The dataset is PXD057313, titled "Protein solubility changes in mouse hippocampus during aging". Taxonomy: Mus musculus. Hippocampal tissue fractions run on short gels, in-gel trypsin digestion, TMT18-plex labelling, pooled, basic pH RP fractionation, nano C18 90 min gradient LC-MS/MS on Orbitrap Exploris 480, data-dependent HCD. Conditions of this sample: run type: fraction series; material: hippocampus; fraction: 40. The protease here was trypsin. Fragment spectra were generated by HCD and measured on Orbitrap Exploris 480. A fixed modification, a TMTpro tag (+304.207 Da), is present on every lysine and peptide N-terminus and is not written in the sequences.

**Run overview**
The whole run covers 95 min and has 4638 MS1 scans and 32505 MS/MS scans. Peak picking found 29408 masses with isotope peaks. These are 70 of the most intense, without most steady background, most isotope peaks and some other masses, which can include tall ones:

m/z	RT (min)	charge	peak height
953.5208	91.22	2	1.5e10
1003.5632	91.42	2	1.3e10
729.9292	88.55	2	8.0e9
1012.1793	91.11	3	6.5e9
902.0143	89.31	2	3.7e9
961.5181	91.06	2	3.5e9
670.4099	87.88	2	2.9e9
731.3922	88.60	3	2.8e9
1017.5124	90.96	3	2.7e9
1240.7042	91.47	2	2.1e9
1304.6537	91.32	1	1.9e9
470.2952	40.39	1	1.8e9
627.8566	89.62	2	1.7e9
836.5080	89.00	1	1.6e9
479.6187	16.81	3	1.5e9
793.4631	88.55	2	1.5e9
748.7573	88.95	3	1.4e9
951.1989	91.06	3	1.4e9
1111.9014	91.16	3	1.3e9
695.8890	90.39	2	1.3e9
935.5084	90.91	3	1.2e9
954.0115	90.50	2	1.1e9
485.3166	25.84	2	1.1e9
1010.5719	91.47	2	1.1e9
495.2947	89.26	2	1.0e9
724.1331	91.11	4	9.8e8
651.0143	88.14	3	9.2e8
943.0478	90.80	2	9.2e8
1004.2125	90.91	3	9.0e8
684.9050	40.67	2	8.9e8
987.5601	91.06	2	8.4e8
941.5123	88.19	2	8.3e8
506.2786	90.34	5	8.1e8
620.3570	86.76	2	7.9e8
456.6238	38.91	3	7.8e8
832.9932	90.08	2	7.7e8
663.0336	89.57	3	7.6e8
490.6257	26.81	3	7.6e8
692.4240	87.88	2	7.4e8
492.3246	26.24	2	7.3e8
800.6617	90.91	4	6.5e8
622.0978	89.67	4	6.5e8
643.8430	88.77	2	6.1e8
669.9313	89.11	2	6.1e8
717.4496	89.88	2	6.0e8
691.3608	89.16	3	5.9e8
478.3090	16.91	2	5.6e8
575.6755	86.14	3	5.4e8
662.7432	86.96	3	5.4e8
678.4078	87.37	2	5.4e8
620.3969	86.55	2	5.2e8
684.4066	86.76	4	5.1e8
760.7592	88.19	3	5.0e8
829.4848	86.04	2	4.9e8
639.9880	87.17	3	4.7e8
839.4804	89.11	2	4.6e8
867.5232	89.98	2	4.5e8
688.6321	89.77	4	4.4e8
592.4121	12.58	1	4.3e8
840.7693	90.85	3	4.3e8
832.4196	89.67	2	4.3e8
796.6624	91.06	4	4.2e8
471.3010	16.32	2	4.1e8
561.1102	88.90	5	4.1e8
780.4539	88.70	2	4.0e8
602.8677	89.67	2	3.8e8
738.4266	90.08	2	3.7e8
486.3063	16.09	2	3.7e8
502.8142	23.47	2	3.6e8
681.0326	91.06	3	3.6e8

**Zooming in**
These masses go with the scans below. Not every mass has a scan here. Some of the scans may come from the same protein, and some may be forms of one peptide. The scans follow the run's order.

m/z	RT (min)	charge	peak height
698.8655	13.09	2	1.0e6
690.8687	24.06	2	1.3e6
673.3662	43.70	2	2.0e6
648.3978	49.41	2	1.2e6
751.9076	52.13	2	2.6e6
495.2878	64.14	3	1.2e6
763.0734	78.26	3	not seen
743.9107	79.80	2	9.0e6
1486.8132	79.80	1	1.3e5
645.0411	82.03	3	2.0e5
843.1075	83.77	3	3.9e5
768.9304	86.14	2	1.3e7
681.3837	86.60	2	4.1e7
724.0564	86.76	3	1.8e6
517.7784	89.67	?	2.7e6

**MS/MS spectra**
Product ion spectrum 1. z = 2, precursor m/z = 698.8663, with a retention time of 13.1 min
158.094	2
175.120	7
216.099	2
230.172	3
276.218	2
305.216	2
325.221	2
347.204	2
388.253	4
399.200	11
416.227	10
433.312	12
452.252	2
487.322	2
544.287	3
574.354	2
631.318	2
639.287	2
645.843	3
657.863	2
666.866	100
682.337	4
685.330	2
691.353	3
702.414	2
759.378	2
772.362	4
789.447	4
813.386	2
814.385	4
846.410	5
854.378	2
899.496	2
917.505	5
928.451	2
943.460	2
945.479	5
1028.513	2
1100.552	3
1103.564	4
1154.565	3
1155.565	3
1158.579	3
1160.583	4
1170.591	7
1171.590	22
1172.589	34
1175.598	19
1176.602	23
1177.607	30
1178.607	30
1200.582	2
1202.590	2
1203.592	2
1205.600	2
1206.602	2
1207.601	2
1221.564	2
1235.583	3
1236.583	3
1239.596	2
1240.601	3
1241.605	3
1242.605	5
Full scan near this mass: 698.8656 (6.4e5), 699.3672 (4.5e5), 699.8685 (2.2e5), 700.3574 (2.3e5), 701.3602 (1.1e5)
Sequence: M[+15.9949]VSQSQPGSR
Reliability: 90%
From: CLIP-associating protein 2 (Clasp2, Q8BRT1)
Ions assigned:
| m/z | ion |
|---|---|
| 158.094 | y1-NH3 |
| 175.120 | y1 |
| 305.216 | cleaved tag |
| 399.200 | y4-NH3 |
| 416.227 | y4 |
| 452.252 | b1 |
| 487.322 | b2-CH4SO |
| 544.287 | y5 |
| 574.354 | b3-CH4SO |
| 631.318 | y6 |
| 666.866 | precursor-CH4SO++ |
| 702.414 | b4-CH4SO |
| 759.378 | y7 |
| 789.447 | b5-CH4SO |
| 846.410 | y8 |
| 917.505 | b6-CH4SO |
| 928.451 | y9-NH3 |
| 945.479 | y9 |

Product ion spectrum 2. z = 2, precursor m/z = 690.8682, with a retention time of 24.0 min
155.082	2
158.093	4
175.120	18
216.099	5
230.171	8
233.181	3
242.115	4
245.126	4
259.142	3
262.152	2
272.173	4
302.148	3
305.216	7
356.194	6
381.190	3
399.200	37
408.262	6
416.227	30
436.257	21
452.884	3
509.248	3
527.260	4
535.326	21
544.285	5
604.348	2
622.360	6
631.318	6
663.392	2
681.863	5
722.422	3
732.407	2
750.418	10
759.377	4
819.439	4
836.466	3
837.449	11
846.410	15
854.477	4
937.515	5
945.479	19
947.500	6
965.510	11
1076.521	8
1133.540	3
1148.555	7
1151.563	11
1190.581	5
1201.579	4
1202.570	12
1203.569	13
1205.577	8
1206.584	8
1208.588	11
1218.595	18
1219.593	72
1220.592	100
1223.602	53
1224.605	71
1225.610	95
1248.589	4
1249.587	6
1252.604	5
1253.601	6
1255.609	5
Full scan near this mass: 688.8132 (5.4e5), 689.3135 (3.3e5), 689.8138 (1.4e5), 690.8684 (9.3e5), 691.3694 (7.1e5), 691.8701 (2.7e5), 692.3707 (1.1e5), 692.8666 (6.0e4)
Against scan 1, this peptide measures about 16.00 Da lighter. Shared peaks include that scan's y1, y4, y5, y6, y7, y8 and y9. Moved by the same mass: that scan's b1 to 436.257.
Sequence: MVSQSQPGSR
Reliability: 99%
From: CLIP-associating protein 2 (Clasp2, Q8BRT1)
Ions assigned:
| m/z | ion |
|---|---|
| 158.093 | y1-NH3 |
| 175.120 | y1 |
| 242.115 | PGS internal |
| 245.126 | y2-NH3 |
| 262.152 | y2 |
| 302.148 | y3-NH3 |
| 305.216 | cleaved tag |
| 399.200 | y4-NH3 |
| 408.262 | a1 |
| 416.227 | y4 |
| 436.257 | b1 |
| 527.260 | y5-NH3 |
| 535.326 | b2 |
| 544.285 | y5 |
| 604.348 | b3-H2O |
| 622.360 | b3 |
| 631.318 | y6 |
| 681.863 | precursor-H2O++ |
| 722.422 | a4 |
| 732.407 | b4-H2O |
| 750.418 | b4 |
| 759.377 | y7 |
| 819.439 | b5-H2O |
| 837.449 | b5 |
| 846.410 | y8 |
| 937.515 | a6 |
| 945.479 | y9 |
| 947.500 | b6-H2O |
| 965.510 | b6 |

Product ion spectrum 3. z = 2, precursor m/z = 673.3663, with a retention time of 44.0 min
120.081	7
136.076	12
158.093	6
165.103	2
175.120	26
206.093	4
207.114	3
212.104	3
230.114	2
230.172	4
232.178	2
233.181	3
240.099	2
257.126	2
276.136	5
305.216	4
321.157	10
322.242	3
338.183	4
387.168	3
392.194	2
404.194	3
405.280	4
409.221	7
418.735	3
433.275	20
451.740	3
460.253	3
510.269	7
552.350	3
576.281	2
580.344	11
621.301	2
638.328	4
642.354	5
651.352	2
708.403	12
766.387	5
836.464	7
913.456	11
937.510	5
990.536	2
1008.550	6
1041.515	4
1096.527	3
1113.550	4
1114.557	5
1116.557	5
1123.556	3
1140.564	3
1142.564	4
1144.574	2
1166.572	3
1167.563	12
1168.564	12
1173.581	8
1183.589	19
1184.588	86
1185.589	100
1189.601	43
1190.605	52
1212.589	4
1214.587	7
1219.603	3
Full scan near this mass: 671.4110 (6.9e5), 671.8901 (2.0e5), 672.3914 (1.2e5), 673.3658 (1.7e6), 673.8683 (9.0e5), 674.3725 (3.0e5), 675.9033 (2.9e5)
Sequence: QFQQTAYR
Reliability: 99%
From: Ras-specific guanine nucleotide-releasing factor 2 (Rasgrf2, P70392)
Ions assigned:
| m/z | ion |
|---|---|
| 120.081 | immonium F |
| 136.076 | immonium Y |
| 158.093 | y1-NH3 |
| 175.120 | y1 |
| 305.216 | cleaved tag |
| 321.157 | y2-NH3 |
| 338.183 | y2 |
| 392.194 | y3-NH3 |
| 404.194 | FQQ internal |
| 405.280 | a1 |
| 409.221 | y3 |
| 433.275 | b1 |
| 510.269 | y4 |
| 552.350 | a2 |
| 580.344 | b2 |
| 621.301 | y5-NH3 |
| 638.328 | y5 |
| 708.403 | b3 |
| 766.387 | y6 |
| 836.464 | b4 |
| 913.456 | y7 |
| 937.510 | b5 |
| 990.536 | b6-H2O |
| 1008.550 | b6 |

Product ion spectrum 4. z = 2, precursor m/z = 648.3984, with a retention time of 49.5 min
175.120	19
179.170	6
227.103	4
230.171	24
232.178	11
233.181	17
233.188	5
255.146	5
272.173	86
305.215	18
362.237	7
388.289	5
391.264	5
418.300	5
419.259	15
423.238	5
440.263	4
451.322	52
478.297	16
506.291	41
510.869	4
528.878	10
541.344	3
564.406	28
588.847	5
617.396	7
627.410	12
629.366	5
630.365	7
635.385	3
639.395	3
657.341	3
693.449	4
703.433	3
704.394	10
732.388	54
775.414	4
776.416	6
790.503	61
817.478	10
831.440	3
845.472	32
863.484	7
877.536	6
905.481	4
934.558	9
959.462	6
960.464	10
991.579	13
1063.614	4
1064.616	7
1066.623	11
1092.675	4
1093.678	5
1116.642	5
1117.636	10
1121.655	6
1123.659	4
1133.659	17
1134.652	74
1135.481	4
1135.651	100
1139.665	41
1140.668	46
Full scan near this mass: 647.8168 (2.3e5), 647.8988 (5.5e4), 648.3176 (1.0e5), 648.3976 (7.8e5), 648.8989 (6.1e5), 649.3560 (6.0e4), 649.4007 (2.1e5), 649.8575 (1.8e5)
Sequence: GGSPEIK
Reliability: 99%
From: Microtubule-associated serine/threonine-protein kinase 1 (Mast1, Q9R1L5) (or a close relative)
Ions assigned:
| m/z | ion |
|---|---|
| 305.215 | cleaved tag |
| 362.237 | b1 |
| 391.264 | a2 |
| 419.259 | b2 |
| 451.322 | y1 |
| 478.297 | a3 |
| 506.291 | b3 |
| 564.406 | y2 |
| 639.395 | precursor-H2O++ |
| 693.449 | y3 |
| 704.394 | a5 |
| 732.388 | b5 |
| 790.503 | y4 |
| 817.478 | a6 |
| 845.472 | b6 |
| 877.536 | y5 |
| 934.558 | y6 |

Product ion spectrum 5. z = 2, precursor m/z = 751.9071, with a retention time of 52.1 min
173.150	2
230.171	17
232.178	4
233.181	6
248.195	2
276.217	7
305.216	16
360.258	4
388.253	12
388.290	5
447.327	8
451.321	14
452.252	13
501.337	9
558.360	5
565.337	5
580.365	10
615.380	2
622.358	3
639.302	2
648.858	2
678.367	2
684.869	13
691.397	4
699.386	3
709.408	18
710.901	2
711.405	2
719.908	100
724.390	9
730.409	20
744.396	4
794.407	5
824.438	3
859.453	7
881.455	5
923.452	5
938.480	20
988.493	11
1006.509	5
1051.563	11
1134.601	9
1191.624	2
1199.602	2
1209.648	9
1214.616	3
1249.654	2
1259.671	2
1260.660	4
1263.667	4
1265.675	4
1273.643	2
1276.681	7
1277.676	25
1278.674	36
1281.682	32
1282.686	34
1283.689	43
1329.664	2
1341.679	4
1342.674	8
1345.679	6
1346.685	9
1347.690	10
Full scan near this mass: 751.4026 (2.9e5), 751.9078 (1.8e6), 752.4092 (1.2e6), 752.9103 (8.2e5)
Sequence: M[+15.9949]LGGDEEK
Reliability: 99%
From: Complexin-1 (Cplx1, P63040)
Ions assigned:
| m/z | ion |
|---|---|
| 305.216 | cleaved tag |
| 451.321 | y1 |
| 452.252 | b1 |
| 501.337 | b2-CH4SO |
| 558.360 | b3-CH4SO |
| 565.337 | b2 |
| 580.365 | y2 |
| 615.380 | b4-CH4SO |
| 622.358 | b3 |
| 691.397 | y3-H2O |
| 709.408 | y3 |
| 719.908 | precursor-CH4SO++ |
| 730.409 | b5-CH4SO |
| 794.407 | b5 |
| 824.438 | y4 |
| 859.453 | b6-CH4SO |
| 881.455 | y5 |
| 923.452 | b6 |
| 938.480 | y6 |
| 988.493 | b7-CH4SO |
| 1051.563 | y7 |

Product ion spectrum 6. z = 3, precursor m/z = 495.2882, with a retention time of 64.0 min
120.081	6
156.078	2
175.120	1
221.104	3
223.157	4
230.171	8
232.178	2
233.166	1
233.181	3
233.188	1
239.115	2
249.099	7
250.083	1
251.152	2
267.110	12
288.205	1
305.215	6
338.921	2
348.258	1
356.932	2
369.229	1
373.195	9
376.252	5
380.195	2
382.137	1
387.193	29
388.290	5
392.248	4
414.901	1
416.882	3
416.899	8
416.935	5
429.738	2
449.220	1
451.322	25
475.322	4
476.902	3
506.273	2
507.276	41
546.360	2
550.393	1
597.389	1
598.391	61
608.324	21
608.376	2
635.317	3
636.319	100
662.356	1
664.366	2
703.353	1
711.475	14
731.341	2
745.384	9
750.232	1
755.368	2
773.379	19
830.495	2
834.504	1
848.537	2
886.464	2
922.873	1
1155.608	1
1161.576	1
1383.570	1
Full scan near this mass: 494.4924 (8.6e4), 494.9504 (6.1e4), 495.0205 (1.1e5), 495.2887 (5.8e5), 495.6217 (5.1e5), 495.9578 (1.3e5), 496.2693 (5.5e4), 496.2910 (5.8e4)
Sequence: SDEHIFK
Reliability: 99%
From: Protein C-mannosyl-transferase DPY19L3 (Dpy19l3, Q71B07)
Ions assigned:
| m/z | ion |
|---|---|
| 120.081 | immonium F |
| 223.157 | HI-CO internal |
| 239.115 | EH-CO internal |
| 249.099 | EH-H2O internal |
| 251.152 | HI internal |
| 267.110 | EH internal |
| 305.215 | cleaved tag |
| 380.195 | EHI internal |
| 382.137 | DEH internal |
| 387.193 | b4++ |
| 392.248 | b1 |
| 451.322 | y1 |
| 507.276 | b2 |
| 598.391 | y2 |
| 608.324 | a3 |
| 636.319 | b3 |
| 711.475 | y3 |
| 745.384 | a4 |
| 755.368 | b4-H2O |
| 773.379 | b4 |
| 848.537 | y4 |
| 886.464 | b5 |

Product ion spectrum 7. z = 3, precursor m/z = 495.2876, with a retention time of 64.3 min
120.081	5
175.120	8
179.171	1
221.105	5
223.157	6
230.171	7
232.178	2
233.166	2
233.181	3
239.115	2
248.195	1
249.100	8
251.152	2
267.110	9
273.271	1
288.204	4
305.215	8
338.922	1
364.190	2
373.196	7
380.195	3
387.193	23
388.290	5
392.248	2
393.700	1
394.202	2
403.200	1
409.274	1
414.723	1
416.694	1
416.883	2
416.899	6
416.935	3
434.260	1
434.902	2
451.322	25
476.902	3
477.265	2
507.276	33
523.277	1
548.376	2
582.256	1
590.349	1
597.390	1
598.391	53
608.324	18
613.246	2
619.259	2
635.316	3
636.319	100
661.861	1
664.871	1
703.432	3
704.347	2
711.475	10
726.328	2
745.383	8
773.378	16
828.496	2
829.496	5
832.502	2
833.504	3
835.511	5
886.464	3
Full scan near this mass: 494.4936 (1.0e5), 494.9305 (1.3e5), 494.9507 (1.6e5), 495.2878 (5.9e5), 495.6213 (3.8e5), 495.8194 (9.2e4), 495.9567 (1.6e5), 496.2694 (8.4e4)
The same precursor as scan 6 and at about the same time. Recurring here: scan 6's b2, b3, b4, b4++, b5, y1, y2 and y3.
Sequence: SDEHIFK
Reliability: 98%
From: Protein C-mannosyl-transferase DPY19L3 (Dpy19l3, Q71B07)
Ions assigned:
| m/z | ion |
|---|---|
| 120.081 | immonium F |
| 223.157 | HI-CO internal |
| 239.115 | EH-CO internal |
| 249.100 | EH-H2O internal |
| 251.152 | HI internal |
| 267.110 | EH internal |
| 305.215 | cleaved tag |
| 380.195 | EHI internal |
| 387.193 | b4++ |
| 392.248 | b1 |
| 451.322 | y1 |
| 507.276 | b2 |
| 598.391 | y2 |
| 608.324 | a3 |
| 636.319 | b3 |
| 711.475 | y3 |
| 745.383 | a4 |
| 773.378 | b4 |
| 886.464 | b5 |

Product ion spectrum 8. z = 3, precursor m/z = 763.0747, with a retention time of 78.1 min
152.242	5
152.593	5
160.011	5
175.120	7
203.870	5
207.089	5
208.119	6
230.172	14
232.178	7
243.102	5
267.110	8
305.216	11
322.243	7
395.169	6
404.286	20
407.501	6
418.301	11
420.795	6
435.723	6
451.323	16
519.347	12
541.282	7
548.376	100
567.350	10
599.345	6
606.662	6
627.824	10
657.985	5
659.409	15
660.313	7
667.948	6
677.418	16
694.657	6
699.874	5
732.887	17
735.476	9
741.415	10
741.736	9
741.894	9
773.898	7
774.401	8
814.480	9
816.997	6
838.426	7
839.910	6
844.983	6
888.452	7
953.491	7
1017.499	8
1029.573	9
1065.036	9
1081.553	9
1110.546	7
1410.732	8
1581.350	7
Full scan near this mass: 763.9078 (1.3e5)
Sequence: VYSSM[+15.9949]EQLSQHEPK
Reliability: 99%
From: Microtubule-associated serine/threonine-protein kinase 1 (Mast1, Q9R1L5)
Ions assigned:
| m/z | ion |
|---|---|
| 267.110 | HE internal |
| 305.216 | cleaved tag |
| 395.169 | QHE internal |
| 404.286 | b1 |
| 451.323 | y1 |
| 548.376 | y2 |
| 567.350 | b2 |
| 659.409 | y3-H2O |
| 677.418 | y3 |
| 741.415 | b4 |
| 741.736 | precursor-CH4SO+++ |
| 773.898 | y10++ |
| 774.401 | y10++ 13C |
| 814.480 | y4 |
| 888.452 | b5 |
| 953.491 | b6-CH4SO |
| 1017.499 | b6 |
| 1029.573 | y6 |
| 1081.553 | b7-CH4SO |

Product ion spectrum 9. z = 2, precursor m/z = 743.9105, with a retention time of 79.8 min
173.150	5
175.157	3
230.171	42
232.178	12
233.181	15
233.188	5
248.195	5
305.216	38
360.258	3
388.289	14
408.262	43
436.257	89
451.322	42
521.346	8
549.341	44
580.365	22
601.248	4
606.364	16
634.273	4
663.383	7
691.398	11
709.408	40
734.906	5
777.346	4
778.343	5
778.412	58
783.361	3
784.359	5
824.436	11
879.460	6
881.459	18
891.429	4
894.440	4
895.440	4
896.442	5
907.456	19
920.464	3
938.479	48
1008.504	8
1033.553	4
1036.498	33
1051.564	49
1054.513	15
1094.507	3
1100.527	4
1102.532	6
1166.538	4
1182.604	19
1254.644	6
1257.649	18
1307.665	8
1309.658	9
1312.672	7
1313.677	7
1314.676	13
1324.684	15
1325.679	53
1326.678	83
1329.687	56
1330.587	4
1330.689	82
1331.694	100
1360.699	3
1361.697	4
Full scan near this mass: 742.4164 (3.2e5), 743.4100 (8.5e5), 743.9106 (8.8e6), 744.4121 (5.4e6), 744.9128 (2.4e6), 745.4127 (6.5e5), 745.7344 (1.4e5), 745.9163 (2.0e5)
Compared with scan 5, the neutral mass is about 15.99 Da lighter. Recurring here: that scan's y1, y2, y3, y4, y5, y6 and y7. Shifted by that mass: scan 5's b1 to 436.257, b2 to 549.341, b3 to 606.364, b5 to 778.412, b6 to 907.456.
Sequence: MLGGDEEK
Reliability: 99%
From: Complexin-1 (Cplx1, P63040)
Ions assigned:
| m/z | ion |
|---|---|
| 305.216 | cleaved tag |
| 408.262 | a1 |
| 436.257 | b1 |
| 451.322 | y1 |
| 521.346 | a2 |
| 549.341 | b2 |
| 580.365 | y2 |
| 606.364 | b3 |
| 663.383 | b4 |
| 691.398 | y3-H2O |
| 709.408 | y3 |
| 734.906 | precursor-H2O++ |
| 778.412 | b5 |
| 824.436 | y4 |
| 879.460 | a6 |
| 881.459 | y5 |
| 907.456 | b6 |
| 920.464 | y6-H2O |
| 938.479 | y6 |
| 1008.504 | a7 |
| 1033.553 | y7-H2O |
| 1036.498 | b7 |
| 1051.564 | y7 |

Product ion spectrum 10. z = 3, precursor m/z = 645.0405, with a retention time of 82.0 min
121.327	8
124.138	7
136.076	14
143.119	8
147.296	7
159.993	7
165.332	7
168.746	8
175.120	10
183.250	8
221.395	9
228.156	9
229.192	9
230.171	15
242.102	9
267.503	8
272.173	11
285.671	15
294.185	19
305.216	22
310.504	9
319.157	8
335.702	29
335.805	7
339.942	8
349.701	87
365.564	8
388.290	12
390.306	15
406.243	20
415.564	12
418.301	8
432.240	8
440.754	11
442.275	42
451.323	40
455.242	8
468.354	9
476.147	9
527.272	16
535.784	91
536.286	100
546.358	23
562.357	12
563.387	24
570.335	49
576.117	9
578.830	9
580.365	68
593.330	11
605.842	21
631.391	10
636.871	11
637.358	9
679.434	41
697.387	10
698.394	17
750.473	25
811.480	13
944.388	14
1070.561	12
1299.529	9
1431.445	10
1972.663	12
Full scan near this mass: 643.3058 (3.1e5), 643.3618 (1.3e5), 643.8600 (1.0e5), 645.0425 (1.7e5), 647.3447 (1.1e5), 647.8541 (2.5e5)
Sequence: HQQLSGDLAVEK
Reliability: 99%
From: Microtubule-associated serine/threonine-protein kinase 1 (Mast1, Q9R1L5)
Ions assigned:
| m/z | ion |
|---|---|
| 285.671 | b2++ |
| 305.216 | cleaved tag |
| 349.701 | b3++ |
| 406.243 | b4++ |
| 440.754 | b5-H2O++ |
| 442.275 | b1 |
| 451.323 | y1 |
| 527.272 | b7-NH3++ |
| 535.784 | b7++ |
| 536.286 | b7++ 13C |
| 562.357 | y2-H2O |
| 570.335 | b2 |
| 580.365 | y2 |
| 679.434 | y3 |
| 698.394 | b3 |
| 750.473 | y4 |
| 811.480 | b4 |
| 1070.561 | b7 |

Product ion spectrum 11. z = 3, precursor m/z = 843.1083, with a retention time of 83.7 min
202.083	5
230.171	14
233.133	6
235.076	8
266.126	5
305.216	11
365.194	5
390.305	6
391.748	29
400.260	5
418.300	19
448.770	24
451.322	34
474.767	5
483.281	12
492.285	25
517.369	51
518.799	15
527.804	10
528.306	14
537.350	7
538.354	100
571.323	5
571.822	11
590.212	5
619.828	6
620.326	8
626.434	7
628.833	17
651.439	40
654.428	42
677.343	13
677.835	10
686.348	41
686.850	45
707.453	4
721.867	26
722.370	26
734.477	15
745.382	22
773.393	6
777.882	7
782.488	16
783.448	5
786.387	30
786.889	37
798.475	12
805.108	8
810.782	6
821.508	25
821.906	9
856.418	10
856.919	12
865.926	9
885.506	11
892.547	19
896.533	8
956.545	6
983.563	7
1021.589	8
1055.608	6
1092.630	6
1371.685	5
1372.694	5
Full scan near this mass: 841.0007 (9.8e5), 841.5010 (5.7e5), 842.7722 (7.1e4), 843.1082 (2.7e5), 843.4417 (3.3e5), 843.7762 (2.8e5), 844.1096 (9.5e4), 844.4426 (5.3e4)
Sequence: LVHQNSASDDAEASM[+15.9949]ISK
Reliability: 99%
From: Cullin-1 (Cul1, Q9WTX6)
Ions assigned:
| m/z | ion |
|---|---|
| 202.083 | NS internal |
| 235.076 | SM[+15.9949] internal |
| 266.126 | HQ internal |
| 305.216 | cleaved tag |
| 365.194 | VHQ internal |
| 390.305 | a1 |
| 391.748 | b4++ |
| 418.300 | b1 |
| 448.770 | b5++ |
| 451.322 | y1 |
| 483.281 | b6-H2O++ |
| 492.285 | b6++ |
| 517.369 | b2 |
| 518.799 | b7-H2O++ |
| 527.804 | b7++ |
| 538.354 | y2 |
| 571.323 | b8++ |
| 619.828 | b9-H2O++ |
| 620.326 | b9-NH3++ |
| 626.434 | a3 |
| 628.833 | b9++ |
| 651.439 | y3 |
| 654.428 | b3 |
| 677.343 | b10-H2O++ |
| 677.835 | b10-NH3++ |
| 686.348 | b10++ |
| 686.850 | b10++ 13C |
| 721.867 | b11++ |
| 722.370 | b11++ 13C |
| 734.477 | y4-CH4SO |
| 777.882 | b12-NH3++ |
| 782.488 | b4 |
| 786.387 | b12++ |
| 786.889 | b12++ 13C |
| 798.475 | y4 |
| 821.508 | y5-CH4SO |
| 821.906 | b13++ |
| 856.418 | b14-H2O++ |
| 856.919 | b14-H2O++ 13C |
| 885.506 | y5 |
| 892.547 | y6-CH4SO |
| 896.533 | b5 |
| 956.545 | y6 |
| 983.563 | b6 |
| 1021.589 | y7-CH4SO |
| 1092.630 | y8-CH4SO |
| 1371.685 | b10 |
| 1372.694 | b10 13C |

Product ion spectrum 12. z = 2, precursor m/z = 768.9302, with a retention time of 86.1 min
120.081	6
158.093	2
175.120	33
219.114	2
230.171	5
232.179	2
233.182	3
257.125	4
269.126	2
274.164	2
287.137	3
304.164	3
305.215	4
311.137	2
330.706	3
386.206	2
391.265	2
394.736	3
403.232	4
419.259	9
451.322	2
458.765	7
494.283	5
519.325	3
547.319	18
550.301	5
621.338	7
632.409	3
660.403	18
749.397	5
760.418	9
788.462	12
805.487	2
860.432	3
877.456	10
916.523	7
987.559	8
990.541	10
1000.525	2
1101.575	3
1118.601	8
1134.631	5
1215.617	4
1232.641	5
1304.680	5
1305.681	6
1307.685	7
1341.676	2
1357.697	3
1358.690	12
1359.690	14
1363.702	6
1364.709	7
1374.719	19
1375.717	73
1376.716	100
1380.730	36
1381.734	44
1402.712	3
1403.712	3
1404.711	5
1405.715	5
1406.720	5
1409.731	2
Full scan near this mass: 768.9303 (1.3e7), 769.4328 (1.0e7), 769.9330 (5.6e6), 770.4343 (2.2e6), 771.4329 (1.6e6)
Sequence: NQIQQAFVER
Reliability: 99%
From: Microtubule-associated serine/threonine-protein kinase 1 (Mast1, Q9R1L5) (or a close relative)
Ions assigned:
| m/z | ion |
|---|---|
| 120.081 | immonium F |
| 158.093 | y1-NH3 |
| 175.120 | y1 |
| 287.137 | y2-NH3 |
| 304.164 | y2 |
| 305.215 | cleaved tag |
| 386.206 | y3-NH3 |
| 391.265 | a1 |
| 403.232 | y3 |
| 419.259 | b1 |
| 519.325 | a2 |
| 547.319 | b2 |
| 550.301 | y4 |
| 621.338 | y5 |
| 632.409 | a3 |
| 660.403 | b3 |
| 749.397 | y6 |
| 760.418 | precursor-NH3++ |
| 788.462 | b4 |
| 860.432 | y7-NH3 |
| 877.456 | y7 |
| 916.523 | b5 |
| 987.559 | b6 |
| 990.541 | y8 |
| 1101.575 | y9-NH3 |
| 1118.601 | y9 |
| 1134.631 | b7 |

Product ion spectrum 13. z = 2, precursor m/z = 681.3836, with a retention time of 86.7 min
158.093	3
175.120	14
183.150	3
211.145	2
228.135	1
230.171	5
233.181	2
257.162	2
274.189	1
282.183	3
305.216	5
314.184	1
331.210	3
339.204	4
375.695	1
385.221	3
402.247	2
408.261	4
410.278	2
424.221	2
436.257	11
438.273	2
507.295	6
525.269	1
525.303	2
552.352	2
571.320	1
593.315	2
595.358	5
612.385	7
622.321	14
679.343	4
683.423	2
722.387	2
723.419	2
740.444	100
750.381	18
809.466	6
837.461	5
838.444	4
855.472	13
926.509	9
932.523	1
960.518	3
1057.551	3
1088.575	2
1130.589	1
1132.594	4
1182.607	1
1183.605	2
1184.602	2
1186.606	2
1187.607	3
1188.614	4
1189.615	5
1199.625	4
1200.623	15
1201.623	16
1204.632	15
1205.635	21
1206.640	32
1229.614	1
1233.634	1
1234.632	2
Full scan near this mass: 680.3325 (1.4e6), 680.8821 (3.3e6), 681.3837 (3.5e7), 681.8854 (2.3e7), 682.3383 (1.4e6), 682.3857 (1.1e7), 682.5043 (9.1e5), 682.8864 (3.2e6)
Sequence: MADGAPLAGVR
Reliability: 99%
From: Synaptic vesicle glycoprotein 2A (Sv2a, Q9JIS5)
Ions assigned:
| m/z | ion |
|---|---|
| 158.093 | y1-NH3 |
| 175.120 | y1 |
| 183.150 | PL-CO internal |
| 211.145 | PL internal |
| 228.135 | AGV internal |
| 257.162 | y2-NH3 |
| 274.189 | y2 |
| 282.183 | APL internal |
| 305.216 | cleaved tag |
| 314.184 | y3-NH3 |
| 331.210 | y3 |
| 339.204 | GAPL internal |
| 385.221 | y4-NH3 |
| 402.247 | y4 |
| 408.261 | a1 |
| 436.257 | b1 |
| 438.273 | PLAGV internal |
| 507.295 | b2 |
| 595.358 | y6-NH3 |
| 612.385 | y6 |
| 622.321 | b3 |
| 679.343 | b4 |
| 683.423 | y7 |
| 722.387 | a5 |
| 723.419 | y8-NH3 |
| 740.444 | y8 |
| 750.381 | b5 |
| 837.461 | y9-H2O |
| 838.444 | y9-NH3 |
| 855.472 | y9 |
| 926.509 | y10 |
| 932.523 | a7 |
| 960.518 | b7 |
| 1088.575 | b9 |

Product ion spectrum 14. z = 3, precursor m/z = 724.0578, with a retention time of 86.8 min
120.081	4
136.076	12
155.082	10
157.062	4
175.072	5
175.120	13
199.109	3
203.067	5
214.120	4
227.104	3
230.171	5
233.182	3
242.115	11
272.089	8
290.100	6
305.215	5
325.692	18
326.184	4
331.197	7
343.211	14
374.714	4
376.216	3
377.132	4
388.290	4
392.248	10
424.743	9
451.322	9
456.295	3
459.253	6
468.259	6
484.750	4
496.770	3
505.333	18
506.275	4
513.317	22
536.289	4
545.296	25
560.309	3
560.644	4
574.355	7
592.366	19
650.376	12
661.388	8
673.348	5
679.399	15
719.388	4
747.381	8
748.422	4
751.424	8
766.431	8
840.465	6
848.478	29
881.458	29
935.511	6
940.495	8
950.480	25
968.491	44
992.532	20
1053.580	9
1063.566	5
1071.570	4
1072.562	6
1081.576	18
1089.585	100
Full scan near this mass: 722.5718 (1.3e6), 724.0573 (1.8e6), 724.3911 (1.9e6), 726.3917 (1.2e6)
Sequence: SLSSSDSLPGSPTHGLPAR
Reliability: 99%
From: Microtubule-associated serine/threonine-protein kinase 1 (Mast1, Q9R1L5)
Ions assigned:
| m/z | ion |
|---|---|
| 155.082 | PG internal |
| 157.062 | SS-H2O internal |
| 175.072 | SS internal |
| 175.120 | y1 |
| 199.109 | PT internal |
| 203.067 | SD internal |
| 242.115 | PGS internal |
| 272.089 | SSD-H2O internal |
| 290.100 | SSD internal |
| 305.215 | cleaved tag |
| 325.692 | y6++ |
| 326.184 | y3-NH3 |
| 343.211 | y3 |
| 376.216 | y7++ |
| 377.132 | SSSD internal |
| 392.248 | b1 |
| 424.743 | y8++ |
| 456.295 | y4 |
| 459.253 | y9-H2O++ |
| 468.259 | y9++ |
| 496.770 | y10++ |
| 505.333 | b2 |
| 506.275 | PTHGL internal |
| 513.317 | y5 |
| 536.289 | y11-H2O++ |
| 545.296 | y11++ |
| 574.355 | b3-H2O |
| 592.366 | b3 |
| 650.376 | y6 |
| 661.388 | b4-H2O |
| 679.399 | b4 |
| 748.422 | b5-H2O |
| 751.424 | y7 |
| 766.431 | b5 |
| 848.478 | y8 |
| 881.458 | b6 |
| 935.511 | y9 |
| 940.495 | a7 |
| 950.480 | b7-H2O |
| 968.491 | b7 |
| 992.532 | y10 |
| 1053.580 | a8 |
| 1063.566 | b8-H2O |
| 1071.570 | y11-H2O |
| 1072.562 | y11-NH3 |
| 1081.576 | b8 |
| 1089.585 | y11 |

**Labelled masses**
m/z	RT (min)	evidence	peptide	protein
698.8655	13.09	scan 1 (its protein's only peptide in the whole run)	M[+15.9949]VSQSQPGSR	Clasp2 (rests on one peptide)
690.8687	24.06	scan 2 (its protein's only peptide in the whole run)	MVSQSQPGSR	Clasp2 (rests on one peptide)
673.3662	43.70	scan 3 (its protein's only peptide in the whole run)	QFQQTAYR	Rasgrf2 (rests on one peptide)
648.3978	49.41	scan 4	GGSPEIK	Mast1 (or a close relative)
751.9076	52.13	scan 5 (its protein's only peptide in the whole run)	M[+15.9949]LGGDEEK	Cplx1 (rests on one peptide)
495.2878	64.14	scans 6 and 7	SDEHIFK	Dpy19l3
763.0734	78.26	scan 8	VYSSM[+15.9949]EQLSQHEPK	Mast1
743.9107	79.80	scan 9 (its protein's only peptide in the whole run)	MLGGDEEK	Cplx1 (rests on one peptide)
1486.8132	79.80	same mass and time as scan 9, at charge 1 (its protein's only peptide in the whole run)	MLGGDEEK	Cplx1 (rests on one peptide)
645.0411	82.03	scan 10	HQQLSGDLAVEK	Mast1
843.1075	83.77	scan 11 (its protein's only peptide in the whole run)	LVHQNSASDDAEASM[+15.9949]ISK	Cul1 (rests on one peptide)
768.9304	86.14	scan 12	NQIQQAFVER	Mast1 (or a close relative)
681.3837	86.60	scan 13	MADGAPLAGVR	Sv2a
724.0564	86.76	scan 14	SLSSSDSLPGSPTHGLPAR	Mast1
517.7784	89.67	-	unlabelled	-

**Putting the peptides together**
- Scans 4, 8, 10, 12 and 14: 5 peptides of Microtubule-associated serine/threonine-protein kinase 1 (Mast1, Q9R1L5). These scans cover residues 416-425, 716-729, 770-776, 891-902 and 1119-1137 of its 1570 residues. 2 of the peptides could also come from a close relative.